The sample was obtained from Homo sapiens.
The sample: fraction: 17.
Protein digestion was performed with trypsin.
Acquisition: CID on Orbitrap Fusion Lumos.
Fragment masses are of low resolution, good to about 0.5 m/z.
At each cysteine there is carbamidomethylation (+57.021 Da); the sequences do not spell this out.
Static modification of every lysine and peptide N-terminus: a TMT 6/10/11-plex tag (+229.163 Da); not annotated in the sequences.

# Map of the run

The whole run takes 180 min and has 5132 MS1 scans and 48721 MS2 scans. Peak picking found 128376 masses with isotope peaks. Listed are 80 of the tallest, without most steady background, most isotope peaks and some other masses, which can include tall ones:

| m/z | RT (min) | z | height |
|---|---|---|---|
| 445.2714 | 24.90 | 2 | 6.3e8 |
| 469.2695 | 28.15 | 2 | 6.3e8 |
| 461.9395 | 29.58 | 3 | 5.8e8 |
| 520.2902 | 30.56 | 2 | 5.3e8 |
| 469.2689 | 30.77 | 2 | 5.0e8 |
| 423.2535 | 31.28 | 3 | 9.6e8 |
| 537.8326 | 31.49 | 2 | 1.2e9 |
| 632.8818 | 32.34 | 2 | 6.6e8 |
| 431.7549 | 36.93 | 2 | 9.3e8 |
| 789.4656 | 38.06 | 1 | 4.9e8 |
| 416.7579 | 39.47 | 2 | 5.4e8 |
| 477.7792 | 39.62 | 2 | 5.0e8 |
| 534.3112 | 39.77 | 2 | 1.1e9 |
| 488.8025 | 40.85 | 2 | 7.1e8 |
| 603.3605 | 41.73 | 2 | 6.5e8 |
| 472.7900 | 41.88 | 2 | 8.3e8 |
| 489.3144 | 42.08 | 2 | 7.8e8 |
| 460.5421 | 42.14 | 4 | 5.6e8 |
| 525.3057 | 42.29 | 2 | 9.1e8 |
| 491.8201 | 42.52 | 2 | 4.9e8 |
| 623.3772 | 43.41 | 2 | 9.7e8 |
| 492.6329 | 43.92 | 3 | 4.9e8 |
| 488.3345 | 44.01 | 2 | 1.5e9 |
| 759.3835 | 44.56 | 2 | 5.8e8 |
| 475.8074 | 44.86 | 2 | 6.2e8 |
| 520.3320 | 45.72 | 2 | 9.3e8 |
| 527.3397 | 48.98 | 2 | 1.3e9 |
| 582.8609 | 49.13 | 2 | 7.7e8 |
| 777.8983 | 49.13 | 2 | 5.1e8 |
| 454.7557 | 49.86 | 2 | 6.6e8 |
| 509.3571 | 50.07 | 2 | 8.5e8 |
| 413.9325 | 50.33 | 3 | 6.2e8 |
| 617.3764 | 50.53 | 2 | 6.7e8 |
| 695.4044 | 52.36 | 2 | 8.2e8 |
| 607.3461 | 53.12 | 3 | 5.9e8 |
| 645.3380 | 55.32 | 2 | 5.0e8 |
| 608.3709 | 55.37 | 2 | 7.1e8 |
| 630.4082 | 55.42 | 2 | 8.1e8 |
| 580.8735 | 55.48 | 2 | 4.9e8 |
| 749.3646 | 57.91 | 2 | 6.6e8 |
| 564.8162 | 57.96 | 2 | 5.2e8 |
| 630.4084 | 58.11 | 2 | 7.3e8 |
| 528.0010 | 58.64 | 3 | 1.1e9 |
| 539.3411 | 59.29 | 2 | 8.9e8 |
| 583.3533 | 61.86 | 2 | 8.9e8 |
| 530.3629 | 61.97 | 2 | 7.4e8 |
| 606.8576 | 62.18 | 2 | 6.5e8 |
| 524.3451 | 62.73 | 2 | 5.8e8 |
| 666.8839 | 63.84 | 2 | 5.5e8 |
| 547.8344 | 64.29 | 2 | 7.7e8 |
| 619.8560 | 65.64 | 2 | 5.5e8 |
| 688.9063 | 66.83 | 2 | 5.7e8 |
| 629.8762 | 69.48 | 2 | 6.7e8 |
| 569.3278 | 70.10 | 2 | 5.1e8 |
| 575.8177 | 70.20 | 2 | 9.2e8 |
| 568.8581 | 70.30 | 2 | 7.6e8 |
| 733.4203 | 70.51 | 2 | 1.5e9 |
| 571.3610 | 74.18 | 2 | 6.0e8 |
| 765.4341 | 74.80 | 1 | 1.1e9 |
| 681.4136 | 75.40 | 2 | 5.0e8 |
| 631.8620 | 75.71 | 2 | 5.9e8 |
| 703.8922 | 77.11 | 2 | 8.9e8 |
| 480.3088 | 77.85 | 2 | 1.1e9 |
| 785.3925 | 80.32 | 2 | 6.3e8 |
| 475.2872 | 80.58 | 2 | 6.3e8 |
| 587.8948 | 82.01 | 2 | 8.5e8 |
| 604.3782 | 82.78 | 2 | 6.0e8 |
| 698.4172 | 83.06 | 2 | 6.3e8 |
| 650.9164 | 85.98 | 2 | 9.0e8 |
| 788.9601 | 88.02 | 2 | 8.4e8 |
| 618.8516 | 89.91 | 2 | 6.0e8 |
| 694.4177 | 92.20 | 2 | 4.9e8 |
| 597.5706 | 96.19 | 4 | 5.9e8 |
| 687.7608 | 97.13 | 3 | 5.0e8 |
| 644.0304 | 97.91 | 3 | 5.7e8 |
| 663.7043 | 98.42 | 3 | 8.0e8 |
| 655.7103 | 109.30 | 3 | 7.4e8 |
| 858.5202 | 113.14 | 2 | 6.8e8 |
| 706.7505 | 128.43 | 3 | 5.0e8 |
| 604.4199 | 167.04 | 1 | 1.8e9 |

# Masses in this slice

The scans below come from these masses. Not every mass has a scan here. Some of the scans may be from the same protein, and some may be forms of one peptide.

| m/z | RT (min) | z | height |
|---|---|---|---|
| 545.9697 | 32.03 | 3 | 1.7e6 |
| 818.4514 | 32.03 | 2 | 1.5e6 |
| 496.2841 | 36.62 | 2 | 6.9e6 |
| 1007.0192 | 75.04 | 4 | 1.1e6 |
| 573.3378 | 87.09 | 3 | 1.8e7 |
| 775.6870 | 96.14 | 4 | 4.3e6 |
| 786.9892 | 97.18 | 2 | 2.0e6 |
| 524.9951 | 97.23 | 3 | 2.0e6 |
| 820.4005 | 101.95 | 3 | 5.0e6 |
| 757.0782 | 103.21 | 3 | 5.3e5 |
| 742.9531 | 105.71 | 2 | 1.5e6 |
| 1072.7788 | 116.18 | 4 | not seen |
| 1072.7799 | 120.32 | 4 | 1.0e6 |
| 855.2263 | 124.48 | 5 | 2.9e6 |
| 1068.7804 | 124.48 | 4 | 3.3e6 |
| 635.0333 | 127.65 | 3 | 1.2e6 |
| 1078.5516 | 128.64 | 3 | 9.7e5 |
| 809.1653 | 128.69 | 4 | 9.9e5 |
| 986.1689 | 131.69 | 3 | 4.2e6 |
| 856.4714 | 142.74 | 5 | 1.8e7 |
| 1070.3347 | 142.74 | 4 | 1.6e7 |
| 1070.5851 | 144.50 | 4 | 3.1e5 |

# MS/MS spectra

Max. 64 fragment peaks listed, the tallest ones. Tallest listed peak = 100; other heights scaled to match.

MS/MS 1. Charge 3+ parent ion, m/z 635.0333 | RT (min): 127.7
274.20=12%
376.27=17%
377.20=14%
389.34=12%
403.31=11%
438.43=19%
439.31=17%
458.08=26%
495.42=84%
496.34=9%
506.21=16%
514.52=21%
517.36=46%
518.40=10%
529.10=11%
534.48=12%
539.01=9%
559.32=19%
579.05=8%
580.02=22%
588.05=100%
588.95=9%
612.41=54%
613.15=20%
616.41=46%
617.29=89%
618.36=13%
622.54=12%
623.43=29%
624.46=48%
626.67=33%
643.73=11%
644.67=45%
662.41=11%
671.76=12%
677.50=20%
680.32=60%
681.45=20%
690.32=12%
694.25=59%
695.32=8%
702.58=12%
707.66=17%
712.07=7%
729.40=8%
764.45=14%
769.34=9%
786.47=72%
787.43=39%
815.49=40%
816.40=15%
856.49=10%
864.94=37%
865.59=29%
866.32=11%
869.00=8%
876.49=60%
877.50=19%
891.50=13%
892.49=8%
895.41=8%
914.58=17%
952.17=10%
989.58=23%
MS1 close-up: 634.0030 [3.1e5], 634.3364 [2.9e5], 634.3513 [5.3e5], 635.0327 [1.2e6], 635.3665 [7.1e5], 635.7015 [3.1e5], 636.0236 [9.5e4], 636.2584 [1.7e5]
Ion assignments:
| m/z | ion |
|---|---|
| 274.20 | y2 +VR |
| 403.31 | y3 +E |
| 517.36 | y4 +N |
| 616.41 | y5 +V |
| 729.40 | y6 +I |
| 786.47 | y7 +G |
| 914.58 | y8 +Q |
| 458.08 | y8++ |
| 514.52 | y9++ +I |
| 612.41 | y11++ +PV |
| 680.32 | b4 |
| 876.49 | b6 +PV |
| 989.58 | b7 +I |
| 495.42 | b7++ |
| 559.32 | b8++ +Q |
| 588.05 | b9++ +G |
| 644.67 | b10++ +I |
| 694.25 | b11++ +V |
| 815.49 | b13++ +NE |
| 864.94 | b14++ +V |
| 662.41 | b4-H2O |
| 518.40 | y4 13C |
| 681.45 | b4 13C |
| 787.43 | y7 13C |
| 877.50 | b6 13C |
Top candidate: YSSIPVIQGIVNEVR
Confidence: 0.99

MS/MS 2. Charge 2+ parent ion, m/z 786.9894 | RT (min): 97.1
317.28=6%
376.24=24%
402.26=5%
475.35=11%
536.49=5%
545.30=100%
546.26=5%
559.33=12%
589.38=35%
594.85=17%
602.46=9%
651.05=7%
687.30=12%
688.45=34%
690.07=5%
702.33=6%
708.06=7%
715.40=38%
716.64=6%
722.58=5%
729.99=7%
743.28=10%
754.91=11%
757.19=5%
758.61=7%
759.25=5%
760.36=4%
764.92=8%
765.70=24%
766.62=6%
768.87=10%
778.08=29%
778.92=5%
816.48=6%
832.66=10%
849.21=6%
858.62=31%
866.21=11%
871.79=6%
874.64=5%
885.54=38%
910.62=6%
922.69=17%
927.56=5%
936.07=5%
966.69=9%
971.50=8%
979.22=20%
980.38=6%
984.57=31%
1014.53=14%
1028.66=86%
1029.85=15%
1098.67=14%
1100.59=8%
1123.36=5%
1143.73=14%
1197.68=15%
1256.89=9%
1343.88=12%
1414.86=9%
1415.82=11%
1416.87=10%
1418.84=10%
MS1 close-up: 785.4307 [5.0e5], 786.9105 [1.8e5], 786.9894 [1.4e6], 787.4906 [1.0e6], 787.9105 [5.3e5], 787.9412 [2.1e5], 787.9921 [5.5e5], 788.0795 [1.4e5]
Ion assignments:
| m/z | ion |
|---|---|
| 376.24 | y1 +K |
| 475.35 | y2 +V |
| 589.38 | y3 +N |
| 688.45 | y4 +V |
| 858.62 | y6 +AV |
| 971.50 | y7 +L |
| 1028.66 | y8 +G |
| 1143.73 | y9 +D |
| 1256.89 | y10 +L |
| 317.28 | b1 +S |
| 545.30 | b3 +LD |
| 602.46 | b4 +G |
| 715.40 | b5 +L |
| 885.54 | b7 +AV |
| 984.57 | b8 +V |
| 1098.67 | b9 +N |
| 1197.68 | b10 +V |
| 402.26 | a2 |
| 778.08 | p-H2O++ |
| 546.26 | b3 13C |
| 1029.85 | y8 13C |
Top candidate: SLDGLAVVNVK
Confidence: 0.99

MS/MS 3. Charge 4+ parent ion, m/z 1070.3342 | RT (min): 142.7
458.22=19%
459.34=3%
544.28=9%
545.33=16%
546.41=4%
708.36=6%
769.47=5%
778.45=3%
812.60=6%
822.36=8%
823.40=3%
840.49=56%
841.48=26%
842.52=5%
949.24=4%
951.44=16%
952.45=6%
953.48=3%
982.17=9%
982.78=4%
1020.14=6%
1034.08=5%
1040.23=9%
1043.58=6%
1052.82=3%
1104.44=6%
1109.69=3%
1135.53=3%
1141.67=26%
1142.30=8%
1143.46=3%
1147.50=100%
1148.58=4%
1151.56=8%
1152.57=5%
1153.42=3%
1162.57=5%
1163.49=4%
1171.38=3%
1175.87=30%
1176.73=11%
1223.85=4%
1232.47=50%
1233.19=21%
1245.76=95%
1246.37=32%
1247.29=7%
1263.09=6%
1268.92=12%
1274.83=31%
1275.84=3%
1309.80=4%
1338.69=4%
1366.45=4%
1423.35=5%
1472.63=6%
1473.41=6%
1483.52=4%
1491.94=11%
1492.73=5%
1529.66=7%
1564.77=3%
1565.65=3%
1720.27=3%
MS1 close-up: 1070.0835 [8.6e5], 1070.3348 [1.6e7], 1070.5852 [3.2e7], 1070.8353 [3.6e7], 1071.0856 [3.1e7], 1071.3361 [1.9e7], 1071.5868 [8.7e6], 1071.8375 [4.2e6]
Ion assignments:
| m/z | ion |
|---|---|
| 458.22 | y4 |
| 545.33 | y5 +S |
| 708.36 | y6 +Y |
| 822.36 | y7 +N |
| 951.44 | y8 +E |
| 1151.56 | y10 +SL |
| 1245.76 | y33+++ |
| 544.28 | b4 |
| 769.47 | b7 +PAG |
| 840.49 | b8 +A |
| 1162.57 | b11 +PPQ |
| 1175.87 | b19++ |
| 1232.47 | b20++ +L |
| 1366.45 | b23++ +PNG |
| 459.34 | y4 13C |
| 546.41 | y5 13C |
| 823.40 | y7 13C |
| 841.48 | b8 13C |
| 952.45 | y8 13C |
| 1152.57 | y10 13C |
| 1163.49 | b11 13C |
Top candidate: ATAAPAGAPPQPQDLEFTKLPNGLVIASLENYSPVSR
Confidence: 0.90

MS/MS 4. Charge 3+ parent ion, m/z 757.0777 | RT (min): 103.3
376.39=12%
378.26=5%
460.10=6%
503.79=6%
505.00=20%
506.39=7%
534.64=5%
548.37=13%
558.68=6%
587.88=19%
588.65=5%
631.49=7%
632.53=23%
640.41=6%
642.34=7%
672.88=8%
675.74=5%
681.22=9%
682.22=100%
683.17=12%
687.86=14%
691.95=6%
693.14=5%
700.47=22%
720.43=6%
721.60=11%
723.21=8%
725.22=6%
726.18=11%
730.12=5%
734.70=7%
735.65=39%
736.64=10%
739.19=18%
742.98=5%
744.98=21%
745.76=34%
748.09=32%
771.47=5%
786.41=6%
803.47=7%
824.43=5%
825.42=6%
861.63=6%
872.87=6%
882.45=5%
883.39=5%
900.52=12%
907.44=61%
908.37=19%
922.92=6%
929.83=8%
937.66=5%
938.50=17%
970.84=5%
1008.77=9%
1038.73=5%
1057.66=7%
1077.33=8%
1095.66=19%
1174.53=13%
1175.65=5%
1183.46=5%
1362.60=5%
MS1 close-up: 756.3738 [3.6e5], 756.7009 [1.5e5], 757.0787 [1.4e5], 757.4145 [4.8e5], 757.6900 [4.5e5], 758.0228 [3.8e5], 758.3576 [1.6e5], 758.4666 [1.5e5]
Ion assignments:
| m/z | ion |
|---|---|
| 642.34 | y5 |
| 739.19 | y6 +P |
| 907.44 | y8 +PA |
| 503.79 | y9++ +V |
| 1174.53 | y11 +PA |
| 631.49 | y12++ +S |
| 723.21 | y14++ +LA |
| 640.41 | b4 |
| 824.43 | b6 +PS |
| 937.66 | b7 +L |
| 1008.77 | b8 +A |
| 505.00 | b8++ |
| 1095.66 | b9 +S |
| 548.37 | b9++ |
| 632.53 | b11++ +PA |
| 682.22 | b12++ +V |
| 672.88 | b12-H2O++ |
| 721.60 | b13-H2O++ |
| 587.88 | y11++ or b10-H2O++ |
| 908.37 | y8 13C |
| 1175.65 | y11 13C |
Top candidate: VTPLPSLASPAVPAPGYCSR
Confidence: 0.99

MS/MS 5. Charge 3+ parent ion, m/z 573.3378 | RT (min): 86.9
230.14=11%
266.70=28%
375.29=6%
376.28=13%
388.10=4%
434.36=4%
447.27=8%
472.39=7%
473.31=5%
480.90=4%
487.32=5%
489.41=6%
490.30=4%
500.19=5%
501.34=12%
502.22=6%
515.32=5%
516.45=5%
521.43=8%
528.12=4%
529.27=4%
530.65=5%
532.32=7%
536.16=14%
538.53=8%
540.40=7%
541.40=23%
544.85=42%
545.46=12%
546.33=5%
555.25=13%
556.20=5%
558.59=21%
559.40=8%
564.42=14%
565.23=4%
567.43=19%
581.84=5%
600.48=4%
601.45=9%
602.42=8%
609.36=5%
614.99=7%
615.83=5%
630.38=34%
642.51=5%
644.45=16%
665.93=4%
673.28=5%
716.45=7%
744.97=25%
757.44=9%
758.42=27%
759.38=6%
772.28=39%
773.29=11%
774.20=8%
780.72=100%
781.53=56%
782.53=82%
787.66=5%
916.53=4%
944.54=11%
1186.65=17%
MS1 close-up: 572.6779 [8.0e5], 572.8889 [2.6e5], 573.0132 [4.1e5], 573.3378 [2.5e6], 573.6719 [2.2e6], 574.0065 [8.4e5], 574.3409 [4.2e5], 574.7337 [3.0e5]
Ion assignments:
| m/z | ion |
|---|---|
| 532.32 | y2 +KR |
| 266.70 | y2++ |
| 480.90 | y5++ +WIE |
| 544.85 | y6++ +Q |
| 609.36 | y7++ +E |
| 665.93 | y8++ +L |
| 716.45 | y9++ +T |
| 501.34 | b3 +GTL |
| 630.38 | b4 +E |
| 758.42 | b5 +Q |
| 944.54 | b6 +W |
| 1186.65 | b8 +IE |
| 772.28 | b9++ +K |
| 515.32 | y2-NH3 |
| 644.45 | y3-NH3 |
| 757.44 | y4-NH3 |
| 567.43 | p-H2O+++ |
| 759.38 | b5 13C |
Top candidate: GTLEQWIEKR
Confidence: 0.99

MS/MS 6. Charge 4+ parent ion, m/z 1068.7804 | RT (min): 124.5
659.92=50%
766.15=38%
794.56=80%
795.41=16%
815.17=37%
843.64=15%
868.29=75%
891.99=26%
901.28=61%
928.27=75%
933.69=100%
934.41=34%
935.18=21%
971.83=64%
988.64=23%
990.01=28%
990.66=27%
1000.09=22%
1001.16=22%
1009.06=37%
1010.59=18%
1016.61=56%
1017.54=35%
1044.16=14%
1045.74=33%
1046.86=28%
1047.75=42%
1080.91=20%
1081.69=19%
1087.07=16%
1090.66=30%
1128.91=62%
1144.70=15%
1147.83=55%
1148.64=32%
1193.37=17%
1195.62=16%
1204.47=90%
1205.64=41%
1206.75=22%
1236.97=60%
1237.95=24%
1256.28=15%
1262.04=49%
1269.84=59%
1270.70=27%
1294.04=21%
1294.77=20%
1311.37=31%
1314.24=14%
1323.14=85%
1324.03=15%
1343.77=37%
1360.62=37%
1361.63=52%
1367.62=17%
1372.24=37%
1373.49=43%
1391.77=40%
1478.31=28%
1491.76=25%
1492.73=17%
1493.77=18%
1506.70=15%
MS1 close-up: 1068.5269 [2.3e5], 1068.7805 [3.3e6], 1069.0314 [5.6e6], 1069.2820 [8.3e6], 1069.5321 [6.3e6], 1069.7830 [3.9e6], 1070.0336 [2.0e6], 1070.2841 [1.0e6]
Ion assignments:
| m/z | ion |
|---|---|
| 988.64 | y5 |
| 1045.74 | y6 +G |
| 794.56 | y11++ |
| 933.69 | y13++ +MF |
| 990.01 | y14++ +I |
| 1128.91 | y16++ +YN |
| 1193.37 | y17++ +E |
| 1236.97 | y18++ +S |
| 1294.04 | y19++ +D |
| 1323.14 | y20++ +G |
| 1016.61 | b7 |
| 1144.70 | b8 +Q |
| 1360.62 | b10 +TD |
| 1491.76 | b11 +M |
| 815.17 | b12++ +H |
| 843.64 | b13++ +G |
| 1009.06 | b16++ +DSE |
| 1090.66 | b17++ +Y |
| 1147.83 | b18++ +N |
| 1204.47 | b19++ +I |
| 1269.84 | b20++ +M |
| 1000.09 | b16-H2O++ |
| 901.28 | b6 or b14++ |
| 1017.54 | b7 13C |
| 1492.73 | b11 13C |
Top candidate: LFPNSLDQTDMHGDSEYNIMFGPDICGPGTKK
Confidence: 0.99

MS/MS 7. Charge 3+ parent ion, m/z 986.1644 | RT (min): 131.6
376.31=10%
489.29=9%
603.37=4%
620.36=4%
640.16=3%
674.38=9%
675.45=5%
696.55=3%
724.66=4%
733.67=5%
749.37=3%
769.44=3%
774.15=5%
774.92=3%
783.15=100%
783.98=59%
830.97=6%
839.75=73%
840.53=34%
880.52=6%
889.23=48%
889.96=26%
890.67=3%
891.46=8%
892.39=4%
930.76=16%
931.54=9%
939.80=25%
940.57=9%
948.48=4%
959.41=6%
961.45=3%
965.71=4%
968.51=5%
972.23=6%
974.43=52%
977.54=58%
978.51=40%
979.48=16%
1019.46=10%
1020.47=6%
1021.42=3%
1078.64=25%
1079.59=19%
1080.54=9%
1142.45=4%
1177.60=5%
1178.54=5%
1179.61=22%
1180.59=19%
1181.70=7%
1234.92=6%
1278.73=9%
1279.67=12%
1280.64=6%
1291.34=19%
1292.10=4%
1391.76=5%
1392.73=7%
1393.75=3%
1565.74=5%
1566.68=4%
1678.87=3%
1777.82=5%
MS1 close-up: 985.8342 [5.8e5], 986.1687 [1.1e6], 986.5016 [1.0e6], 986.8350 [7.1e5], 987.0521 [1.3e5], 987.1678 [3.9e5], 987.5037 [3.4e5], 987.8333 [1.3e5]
Ion assignments:
| m/z | ion |
|---|---|
| 376.31 | y1 +K |
| 620.36 | y3 +ML |
| 749.37 | y4 +E |
| 880.52 | y5 +M |
| 977.54 | y6 +P |
| 1078.64 | y7 +T |
| 1179.61 | y8 +T |
| 1278.73 | y9 +V |
| 1391.76 | y10 +I |
| 696.55 | y10++ |
| 890.67 | y13++ +CQ(deam)V |
| 603.37 | b3 +EML |
| 674.38 | b4 +A |
| 891.46 | b6 +GC |
| 948.48 | b7 +G |
| 1019.46 | b8 +A |
| 1565.74 | b13 |
| 783.15 | b13++ |
| 1678.87 | b14 +I |
| 839.75 | b14++ |
| 1777.82 | b15 +V |
| 889.23 | b15++ |
| 939.80 | b16++ +T |
| 1291.34 | b22++ |
| 830.97 | b14-H2O++ |
| 489.29 | y2 or y6++ |
| 675.45 | b4 13C |
| 892.39 | b6 13C |
| 978.51 | y6 13C |
| 1020.47 | b8 13C |
| 1079.59 | y7 13C |
| 1180.59 | y8 13C |
| 1566.68 | b13 13C |
Top candidate: EMLAGCGAGTCQ(deam)VIVTTPMEMLK
Confidence: 0.35

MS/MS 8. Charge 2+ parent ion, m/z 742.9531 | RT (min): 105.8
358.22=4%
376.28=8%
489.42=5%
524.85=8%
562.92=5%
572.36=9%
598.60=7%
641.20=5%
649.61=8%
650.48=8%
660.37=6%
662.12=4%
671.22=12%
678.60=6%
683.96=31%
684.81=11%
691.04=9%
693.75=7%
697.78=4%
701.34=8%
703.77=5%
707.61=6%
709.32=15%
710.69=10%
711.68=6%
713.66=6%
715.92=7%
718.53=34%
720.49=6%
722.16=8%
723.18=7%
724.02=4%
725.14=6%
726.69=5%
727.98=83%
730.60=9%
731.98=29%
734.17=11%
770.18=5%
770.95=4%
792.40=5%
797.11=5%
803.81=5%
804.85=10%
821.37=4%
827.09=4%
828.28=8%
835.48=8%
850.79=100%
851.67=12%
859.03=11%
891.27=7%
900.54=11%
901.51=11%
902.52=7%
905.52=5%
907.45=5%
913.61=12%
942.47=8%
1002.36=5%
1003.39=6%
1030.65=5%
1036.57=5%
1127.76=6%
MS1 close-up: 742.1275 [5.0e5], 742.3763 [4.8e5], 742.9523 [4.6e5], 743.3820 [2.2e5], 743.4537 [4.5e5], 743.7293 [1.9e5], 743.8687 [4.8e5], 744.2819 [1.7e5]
Ion assignments:
| m/z | ion |
|---|---|
| 701.34 | y7 |
| 913.61 | y9 +VL |
| 1127.76 | y11 +VD |
| 358.22 | b1 +Q |
| 572.36 | b3 +VD |
| 671.22 | b4 +V |
| 942.47 | b7 +LGT |
| 734.17 | p-H2O++ |
Top candidate: QVDVLGTVIGVR
Confidence: 0.90

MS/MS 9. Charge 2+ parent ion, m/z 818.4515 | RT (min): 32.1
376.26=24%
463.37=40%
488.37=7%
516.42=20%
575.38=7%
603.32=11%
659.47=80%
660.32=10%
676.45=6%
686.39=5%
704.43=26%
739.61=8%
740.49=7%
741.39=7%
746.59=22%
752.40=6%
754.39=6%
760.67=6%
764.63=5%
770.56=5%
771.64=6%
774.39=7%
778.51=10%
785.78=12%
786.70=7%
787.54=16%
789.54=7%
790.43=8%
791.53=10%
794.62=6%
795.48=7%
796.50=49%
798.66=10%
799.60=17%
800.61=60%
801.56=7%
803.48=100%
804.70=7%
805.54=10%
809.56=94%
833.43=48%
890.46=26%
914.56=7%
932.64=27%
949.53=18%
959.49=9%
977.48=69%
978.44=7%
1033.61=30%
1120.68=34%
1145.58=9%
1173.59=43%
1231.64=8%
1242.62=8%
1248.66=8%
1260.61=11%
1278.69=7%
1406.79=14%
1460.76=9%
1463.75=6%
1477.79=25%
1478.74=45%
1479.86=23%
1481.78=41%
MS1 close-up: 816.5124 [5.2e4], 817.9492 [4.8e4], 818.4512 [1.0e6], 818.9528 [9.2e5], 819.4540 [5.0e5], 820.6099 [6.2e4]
Ion assignments:
| m/z | ion |
|---|---|
| 376.26 | y1 +K |
| 463.37 | y2 +S |
| 659.47 | y4 +PV |
| 746.59 | y5 +S |
| 803.48 | y6 +G |
| 932.64 | y7 +E |
| 1033.61 | y8 +T |
| 1120.68 | y9 +S |
| 1248.66 | y10 +Q |
| 516.42 | b3 +GTQ |
| 603.32 | b4 +S |
| 704.43 | b5 +T |
| 833.43 | b6 +E |
| 890.46 | b7 +G |
| 977.48 | b8 +S |
| 1173.59 | b10 +PV |
| 1260.61 | b11 +S |
| 914.56 | y7-H2O |
| 1231.64 | y10-NH3 |
| 686.39 | b5-H2O |
| 959.49 | b8-H2O |
| 1242.62 | b11-H2O |
| 488.37 | a3 |
| 575.38 | a4 |
| 676.45 | a5 |
| 949.53 | a8 |
| 809.56 | p-H2O++ |
| 660.32 | y4 13C |
| 978.44 | b8 13C |
Top candidate: GTQSTEGSPVSK
Confidence: 0.99

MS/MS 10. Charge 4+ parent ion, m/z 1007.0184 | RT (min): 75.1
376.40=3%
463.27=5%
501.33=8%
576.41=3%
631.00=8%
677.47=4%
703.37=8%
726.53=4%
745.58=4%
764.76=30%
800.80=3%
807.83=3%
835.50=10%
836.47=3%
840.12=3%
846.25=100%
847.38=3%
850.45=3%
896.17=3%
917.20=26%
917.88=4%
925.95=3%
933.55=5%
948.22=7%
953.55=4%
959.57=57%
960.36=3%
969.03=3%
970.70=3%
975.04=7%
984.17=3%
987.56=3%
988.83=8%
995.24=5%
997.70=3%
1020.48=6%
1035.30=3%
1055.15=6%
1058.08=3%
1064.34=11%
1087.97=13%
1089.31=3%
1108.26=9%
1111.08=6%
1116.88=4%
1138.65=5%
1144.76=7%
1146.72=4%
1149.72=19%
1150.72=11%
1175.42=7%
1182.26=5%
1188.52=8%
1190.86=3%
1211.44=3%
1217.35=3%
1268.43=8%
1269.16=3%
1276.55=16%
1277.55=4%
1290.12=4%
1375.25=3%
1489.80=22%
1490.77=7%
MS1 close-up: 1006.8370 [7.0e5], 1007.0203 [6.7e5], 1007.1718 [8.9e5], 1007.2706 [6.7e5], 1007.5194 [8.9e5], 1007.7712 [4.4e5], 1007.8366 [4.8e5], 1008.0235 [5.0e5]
Ion assignments:
| m/z | ion |
|---|---|
| 376.40 | y1 +K |
| 463.27 | y2 +S |
| 576.41 | y3 +L |
| 677.47 | y4 +T |
| 835.50 | y6 +AS |
| 1149.72 | y10 |
| 1489.80 | y13 +PQD |
| 1375.25 | y20++ |
| 917.20 | y20+++ |
| 1108.26 | y26+++ |
| 501.33 | b3 +VGD |
| 703.37 | b5 +SD |
| 1276.55 | b11 |
| 764.76 | b16+++ |
| 959.57 | b21+++ |
| 1064.34 | b25+++ |
| 1087.97 | b26+++ +A |
| 1188.52 | b29+++ +STL |
| 846.25 | b18+++ or b13++ |
| 836.47 | y6 13C |
| 1150.72 | y10 13C |
| 1277.55 | b11 13C |
| 1490.77 | y13 13C |
Top candidate: VGDSDGSSNLDGKKEDEDPQDGGSLASTLSK
Confidence: 0.99

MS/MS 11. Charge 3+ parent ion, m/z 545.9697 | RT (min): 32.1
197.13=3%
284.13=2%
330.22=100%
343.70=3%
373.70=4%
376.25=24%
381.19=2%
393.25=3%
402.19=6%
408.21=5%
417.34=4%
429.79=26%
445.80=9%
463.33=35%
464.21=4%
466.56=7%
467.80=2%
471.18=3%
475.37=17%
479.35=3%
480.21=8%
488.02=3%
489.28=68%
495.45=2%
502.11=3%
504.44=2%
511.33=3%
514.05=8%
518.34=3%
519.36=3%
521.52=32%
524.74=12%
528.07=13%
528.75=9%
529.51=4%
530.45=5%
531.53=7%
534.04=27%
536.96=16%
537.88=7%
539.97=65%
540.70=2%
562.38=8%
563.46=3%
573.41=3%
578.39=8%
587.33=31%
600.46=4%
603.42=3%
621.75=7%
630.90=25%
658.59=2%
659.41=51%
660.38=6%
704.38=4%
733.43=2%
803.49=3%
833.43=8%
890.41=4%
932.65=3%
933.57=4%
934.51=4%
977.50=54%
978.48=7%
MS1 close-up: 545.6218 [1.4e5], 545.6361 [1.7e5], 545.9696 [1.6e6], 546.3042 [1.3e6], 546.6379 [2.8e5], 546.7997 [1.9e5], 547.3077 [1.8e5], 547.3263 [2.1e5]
The same neutral mass as scan 9, at another charge and at about the same time. Shared peaks include scan 9's b6, b7, b8, y1, y2, y4, y6 and y7.
Ion assignments:
| m/z | ion |
|---|---|
| 376.25 | y1 +K |
| 463.33 | y2 +S |
| 562.38 | y3 +V |
| 659.41 | y4 +P |
| 330.22 | y4++ |
| 373.70 | y5++ +S |
| 803.49 | y6 +G |
| 932.65 | y7 +E |
| 603.42 | b4 |
| 704.38 | b5 +T |
| 833.43 | b6 +E |
| 417.34 | b6++ |
| 890.41 | b7 +G |
| 445.80 | b7++ |
| 977.50 | b8 +S |
| 489.28 | b8++ |
| 587.33 | b10++ +PV |
| 630.90 | b11++ +S |
| 528.75 | b9-H2O++ |
| 578.39 | b10-H2O++ |
| 539.97 | p-H2O+++ |
| 464.21 | y2 13C |
| 563.46 | y3 13C |
| 660.38 | y4 13C |
| 978.48 | b8 13C |
Top candidate: GTQSTEGSPVSK
Confidence: 0.99

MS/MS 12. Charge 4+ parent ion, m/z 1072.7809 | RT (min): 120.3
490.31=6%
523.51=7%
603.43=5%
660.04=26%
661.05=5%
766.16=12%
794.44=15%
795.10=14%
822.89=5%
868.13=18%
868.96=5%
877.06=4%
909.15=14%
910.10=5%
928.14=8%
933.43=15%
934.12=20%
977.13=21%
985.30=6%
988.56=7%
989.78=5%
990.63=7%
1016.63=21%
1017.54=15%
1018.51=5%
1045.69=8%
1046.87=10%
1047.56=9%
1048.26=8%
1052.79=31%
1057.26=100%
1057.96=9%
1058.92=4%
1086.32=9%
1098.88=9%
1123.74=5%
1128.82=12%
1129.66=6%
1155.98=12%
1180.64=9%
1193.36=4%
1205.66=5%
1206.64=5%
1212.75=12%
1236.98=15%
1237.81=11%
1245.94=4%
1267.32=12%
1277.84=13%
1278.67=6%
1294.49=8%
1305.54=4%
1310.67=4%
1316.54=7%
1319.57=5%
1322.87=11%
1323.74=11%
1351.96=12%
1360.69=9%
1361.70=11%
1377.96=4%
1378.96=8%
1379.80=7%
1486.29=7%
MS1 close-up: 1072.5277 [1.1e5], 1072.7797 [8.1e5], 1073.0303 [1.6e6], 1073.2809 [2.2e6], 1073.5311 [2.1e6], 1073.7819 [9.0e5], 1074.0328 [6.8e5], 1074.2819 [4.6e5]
Compared with scan 6, this peptide measures about 16.00 Da heavier. Shared peaks include that scan's y6, y11++, y13++, y16++, y17++, y18++, y19++ and y20++. Shifted by that mass, divided by the ion's charge: that scan's b12++ to 822.89, b17++ to 1098.88, b18++ to 1155.98, b20++ to 1277.84.
Ion assignments:
| m/z | ion |
|---|---|
| 1045.69 | y6 |
| 523.51 | y6++ |
| 1205.66 | y7 +C |
| 603.43 | y7++ |
| 660.04 | y8++ +I |
| 766.16 | y10++ +PD |
| 794.44 | y11++ +G |
| 868.13 | y12++ +F |
| 933.43 | y13++ +M |
| 1128.82 | y16++ +YNI |
| 1193.36 | y17++ +E |
| 1236.98 | y18++ +S |
| 1294.49 | y19++ +D |
| 1322.87 | y20++ +G |
| 928.14 | y21+++ +H |
| 977.13 | y22+++ +M(ox) |
| 1267.32 | y30+++ |
| 490.31 | b2 +LF |
| 1016.63 | b7 |
| 1360.69 | b10 +QTD |
| 822.89 | b12++ +M(ox)H |
| 909.15 | b14++ +GD |
| 1098.88 | b17++ +SEY |
| 1155.98 | b18++ +N |
| 1277.84 | b20++ +IM |
| 1017.54 | b7 13C |
| 1206.64 | y7 13C |
Top candidate: LFPNSLDQTDM(ox)HGDSEYNIMFGPDICGPGTKK
Confidence: 0.99

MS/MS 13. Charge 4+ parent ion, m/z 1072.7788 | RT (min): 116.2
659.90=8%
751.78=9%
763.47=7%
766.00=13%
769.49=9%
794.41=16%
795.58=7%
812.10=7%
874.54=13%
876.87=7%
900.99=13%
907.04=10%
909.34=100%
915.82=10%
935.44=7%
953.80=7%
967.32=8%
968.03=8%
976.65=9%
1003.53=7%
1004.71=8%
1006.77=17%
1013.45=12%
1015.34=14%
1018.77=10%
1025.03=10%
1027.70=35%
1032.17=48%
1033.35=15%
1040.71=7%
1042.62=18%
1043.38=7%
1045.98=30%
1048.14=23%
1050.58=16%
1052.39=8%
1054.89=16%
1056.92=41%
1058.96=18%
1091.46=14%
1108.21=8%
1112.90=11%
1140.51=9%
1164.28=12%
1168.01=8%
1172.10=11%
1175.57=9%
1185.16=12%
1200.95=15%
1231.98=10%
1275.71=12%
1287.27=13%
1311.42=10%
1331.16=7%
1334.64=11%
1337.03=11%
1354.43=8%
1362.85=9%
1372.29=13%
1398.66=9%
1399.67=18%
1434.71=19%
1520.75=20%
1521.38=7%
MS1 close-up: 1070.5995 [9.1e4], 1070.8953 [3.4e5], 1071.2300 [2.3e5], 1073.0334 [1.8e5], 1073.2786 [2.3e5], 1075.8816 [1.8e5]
The same precursor as scan 12, but 4 min earlier. A modification may sit on another residue here, which would move the fragments between the two sites. The peaks in common include scan 12's y6, y8++, y10++ and y11++.
Ion assignments:
| m/z | ion |
|---|---|
| 1045.98 | y6 |
| 659.90 | y8++ +IC |
| 766.00 | y10++ +PD |
| 794.41 | y11++ +G |
| 1399.67 | y21++ |
| 1015.34 | y23+++ +DM |
| 900.99 | b14++ |
| 874.54 | y4-NH3 |
| 1027.70 | y6-H2O |
Top candidate: LFPNSLDQTDMHGDSEYNIM(ox)FGPDICGPGTKK
Confidence: 0.80
Close rivals: LFPNSLDQTDM(ox)HGDSEYNIMFGPDICGPGTKK (0.10)

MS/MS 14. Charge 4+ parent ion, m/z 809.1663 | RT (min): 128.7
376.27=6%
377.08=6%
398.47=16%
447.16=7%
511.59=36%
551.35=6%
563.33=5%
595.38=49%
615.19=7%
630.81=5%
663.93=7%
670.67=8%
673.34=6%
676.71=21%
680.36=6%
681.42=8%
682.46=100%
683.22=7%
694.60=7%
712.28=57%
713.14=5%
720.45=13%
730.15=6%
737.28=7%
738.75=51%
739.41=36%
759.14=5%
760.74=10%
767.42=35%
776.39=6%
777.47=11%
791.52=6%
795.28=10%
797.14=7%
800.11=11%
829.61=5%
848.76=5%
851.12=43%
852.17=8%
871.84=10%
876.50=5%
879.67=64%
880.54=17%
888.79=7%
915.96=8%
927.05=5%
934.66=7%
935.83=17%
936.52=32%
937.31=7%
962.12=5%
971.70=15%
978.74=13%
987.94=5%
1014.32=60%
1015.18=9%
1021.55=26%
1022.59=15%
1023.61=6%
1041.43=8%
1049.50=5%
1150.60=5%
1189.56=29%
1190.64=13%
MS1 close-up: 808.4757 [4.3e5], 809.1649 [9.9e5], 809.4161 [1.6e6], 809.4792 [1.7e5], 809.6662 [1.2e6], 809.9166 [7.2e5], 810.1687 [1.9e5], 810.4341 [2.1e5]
Ion assignments:
| m/z | ion |
|---|---|
| 795.28 | y7 |
| 398.47 | y7++ |
| 1021.55 | y9 +PE |
| 511.59 | y9++ |
| 1189.56 | y11 +PA |
| 595.38 | y11++ |
| 851.12 | y16++ |
| 879.67 | y17++ +G |
| 935.83 | y18++ +L |
| 971.70 | y19++ +A |
| 1150.60 | y22++ +DDQ |
| 720.45 | b4 |
| 934.66 | b6 +TL |
| 1049.50 | b7 +D |
| 767.42 | b12++ |
| 680.36 | y6-H2O |
| 777.47 | y7-H2O |
| 978.74 | b16-H2O++ |
| 1014.32 | b17-H2O++ |
| 1022.59 | y9 13C |
| 1190.64 | y11 13C |
Top candidate: ETLFTLDDQALGPELTAPAPEPPAEEPR
Confidence: 0.90

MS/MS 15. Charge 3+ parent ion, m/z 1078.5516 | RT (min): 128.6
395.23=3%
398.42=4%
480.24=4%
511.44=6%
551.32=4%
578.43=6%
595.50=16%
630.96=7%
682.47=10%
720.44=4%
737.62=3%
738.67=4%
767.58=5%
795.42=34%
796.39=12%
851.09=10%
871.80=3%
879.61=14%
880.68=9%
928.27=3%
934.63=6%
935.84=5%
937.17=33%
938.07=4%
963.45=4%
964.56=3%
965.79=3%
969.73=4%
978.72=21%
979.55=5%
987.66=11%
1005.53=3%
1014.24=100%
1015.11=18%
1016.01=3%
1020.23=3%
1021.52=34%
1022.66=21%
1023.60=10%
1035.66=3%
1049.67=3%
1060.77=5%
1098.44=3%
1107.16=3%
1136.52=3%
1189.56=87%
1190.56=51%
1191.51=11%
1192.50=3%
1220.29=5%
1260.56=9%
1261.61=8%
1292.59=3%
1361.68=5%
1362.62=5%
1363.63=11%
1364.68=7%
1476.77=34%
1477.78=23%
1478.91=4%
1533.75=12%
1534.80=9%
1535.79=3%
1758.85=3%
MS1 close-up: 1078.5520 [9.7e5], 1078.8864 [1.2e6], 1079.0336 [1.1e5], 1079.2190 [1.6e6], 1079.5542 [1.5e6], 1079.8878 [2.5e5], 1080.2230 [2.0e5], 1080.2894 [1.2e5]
Same neutral mass as scan 14, at another charge and at about the same time. Recurring here: scan 14's y7, y7++, y9, y9++, y11, y11++, y16++ and y17++.
Ion assignments:
| m/z | ion |
|---|---|
| 795.42 | y7 |
| 398.42 | y7++ |
| 1021.52 | y9 +PE |
| 511.44 | y9++ |
| 1189.56 | y11 +PA |
| 595.50 | y11++ |
| 1260.56 | y12 +A |
| 630.96 | y12++ |
| 1361.68 | y13 +T |
| 851.09 | y16++ +PEL |
| 879.61 | y17++ +G |
| 1035.66 | y20++ +QAL |
| 720.44 | b4 |
| 934.63 | b6 +TL |
| 1049.67 | b7 +D |
| 1292.59 | b9 +DQ |
| 1363.63 | b10 +A |
| 682.47 | b10++ |
| 1476.77 | b11 +L |
| 1533.75 | b12 +G |
| 937.17 | b15++ +PEL |
| 987.66 | b16++ +T |
| 1107.16 | b19++ +APA |
| 1220.29 | b21++ +PE |
| 978.72 | b16-H2O++ |
| 1014.24 | b17-H2O++ |
| 796.39 | y7 13C |
| 1022.66 | y9 13C |
| 1190.56 | y11 13C |
| 1261.61 | y12 13C |
| 1362.62 | y13 13C |
| 1364.68 | b10 13C |
| 1477.78 | b11 13C |
| 1534.80 | b12 13C |
Top candidate: ETLFTLDDQALGPELTAPAPEPPAEEPR
Confidence: 0.99

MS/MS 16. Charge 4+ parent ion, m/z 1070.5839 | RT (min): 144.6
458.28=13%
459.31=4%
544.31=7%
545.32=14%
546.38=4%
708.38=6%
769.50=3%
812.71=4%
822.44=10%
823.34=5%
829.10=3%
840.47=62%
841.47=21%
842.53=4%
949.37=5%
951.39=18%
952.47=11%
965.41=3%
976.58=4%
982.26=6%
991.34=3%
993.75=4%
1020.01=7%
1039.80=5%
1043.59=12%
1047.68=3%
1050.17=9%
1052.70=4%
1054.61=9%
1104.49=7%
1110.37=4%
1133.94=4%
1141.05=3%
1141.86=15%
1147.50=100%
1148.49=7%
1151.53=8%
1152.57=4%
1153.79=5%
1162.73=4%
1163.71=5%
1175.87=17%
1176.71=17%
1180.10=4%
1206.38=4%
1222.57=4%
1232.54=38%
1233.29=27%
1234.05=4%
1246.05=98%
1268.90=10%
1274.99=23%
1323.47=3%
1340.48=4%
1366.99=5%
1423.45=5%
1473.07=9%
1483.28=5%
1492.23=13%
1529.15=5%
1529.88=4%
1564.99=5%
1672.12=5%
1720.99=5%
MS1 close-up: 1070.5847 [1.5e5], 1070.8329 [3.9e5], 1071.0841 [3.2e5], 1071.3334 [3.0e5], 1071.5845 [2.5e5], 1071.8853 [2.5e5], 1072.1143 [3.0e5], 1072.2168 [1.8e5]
Relative to scan 3, the neutral mass is about 1.00 Da heavier. Shared peaks include scan 3's b20++, y4, y5, y6, y7, y8, y10 and y33+++.
Ion assignments:
| m/z | ion |
|---|---|
| 458.28 | y4 |
| 545.32 | y5 +S |
| 708.38 | y6 +Y |
| 822.44 | y7 +N |
| 951.39 | y8 +E |
| 1151.53 | y10 +SL |
| 1222.57 | y11 +A |
| 1672.12 | y28++ |
| 1147.50 | y29+++ +P |
| 1246.05 | y33+++ |
| 544.31 | b4 |
| 769.50 | b7 +PAG |
| 840.47 | b8 +A |
| 1162.73 | b11 +PPQ |
| 1175.87 | b19++ |
| 1232.54 | b20++ +L |
| 1366.99 | b23++ +PN(deam)G |
| 1423.45 | b24++ +L |
| 1473.07 | b25++ +V |
| 1564.99 | b27++ +IA |
| 459.31 | y4 13C |
| 546.38 | y5 13C |
| 823.34 | y7 13C |
| 841.47 | b8 13C |
| 952.47 | y8 13C |
| 1152.57 | y10 13C |
Top candidate: ATAAPAGAPPQPQDLEFTKLPN(deam)GLVIASLENYSPVSR
Confidence: 0.50
Close rivals: ATAAPAGAPPQPQDLEFTKLPNGLVIASLENYSPVSR picked at isotope +1 (0.25); ATAAPAGAPPQ(deam)PQDLEFTKLPNGLVIASLENYSPVSR (0.05)

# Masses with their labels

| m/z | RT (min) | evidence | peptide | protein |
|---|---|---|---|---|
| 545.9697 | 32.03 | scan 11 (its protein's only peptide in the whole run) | GTQSTEGSPVSK | FAM83D (rests on one peptide) |
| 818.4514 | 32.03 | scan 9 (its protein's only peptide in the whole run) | GTQSTEGSPVSK | FAM83D (rests on one peptide) |
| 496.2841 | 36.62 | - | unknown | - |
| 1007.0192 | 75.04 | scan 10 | VGDSDGSSNLDGKKEDEDPQDGGSLASTLSK | GPATCH8 |
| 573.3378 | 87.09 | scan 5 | GTLEQWIEKR | EIF2AK2 |
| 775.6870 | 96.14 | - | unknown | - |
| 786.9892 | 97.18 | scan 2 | SLDGLAVVNVK | EXOC8 |
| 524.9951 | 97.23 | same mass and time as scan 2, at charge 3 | SLDGLAVVNVK | EXOC8 |
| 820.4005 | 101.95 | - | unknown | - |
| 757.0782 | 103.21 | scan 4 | VTPLPSLASPAVPAPGYCSR | HJURP |
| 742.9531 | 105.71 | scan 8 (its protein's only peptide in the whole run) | QVDVLGTVIGVR | STN1 (rests on one peptide) |
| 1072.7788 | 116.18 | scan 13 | LFPNSLDQTDMHGDSEYNIM(ox)FGPDICGPGTKK (site uncertain) | CALR |
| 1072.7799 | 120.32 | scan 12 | LFPNSLDQTDM(ox)HGDSEYNIMFGPDICGPGTKK | CALR |
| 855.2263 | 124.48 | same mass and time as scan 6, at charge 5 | LFPNSLDQTDMHGDSEYNIMFGPDICGPGTKK | CALR |
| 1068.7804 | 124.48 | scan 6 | LFPNSLDQTDMHGDSEYNIMFGPDICGPGTKK | CALR |
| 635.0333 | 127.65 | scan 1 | YSSIPVIQGIVNEVR | COG8 |
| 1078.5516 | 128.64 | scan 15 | ETLFTLDDQALGPELTAPAPEPPAEEPR | COG8 |
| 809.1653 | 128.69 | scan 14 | ETLFTLDDQALGPELTAPAPEPPAEEPR | COG8 |
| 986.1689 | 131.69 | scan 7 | EMLAGCGAGTCQ(deam)VIVTTPMEMLK (only a guess) | SLC25A22, if the peptide is right |
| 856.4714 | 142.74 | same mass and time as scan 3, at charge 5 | ATAAPAGAPPQPQDLEFTKLPNGLVIASLENYSPVSR | UQCRC2 |
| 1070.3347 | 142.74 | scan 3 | ATAAPAGAPPQPQDLEFTKLPNGLVIASLENYSPVSR | UQCRC2 |
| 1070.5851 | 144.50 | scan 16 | ATAAPAGAPPQPQDLEFTKLPN(deam)GLVIASLENYSPVSR (modification uncertain) | UQCRC2 |

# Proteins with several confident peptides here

- Scans 1, 14 and 15: 2 peptides of Conserved oligomeric Golgi complex subunit 8 (COG8, Q96MW5). These scans cover residues 188-202 and 560-587 of its 612 residues.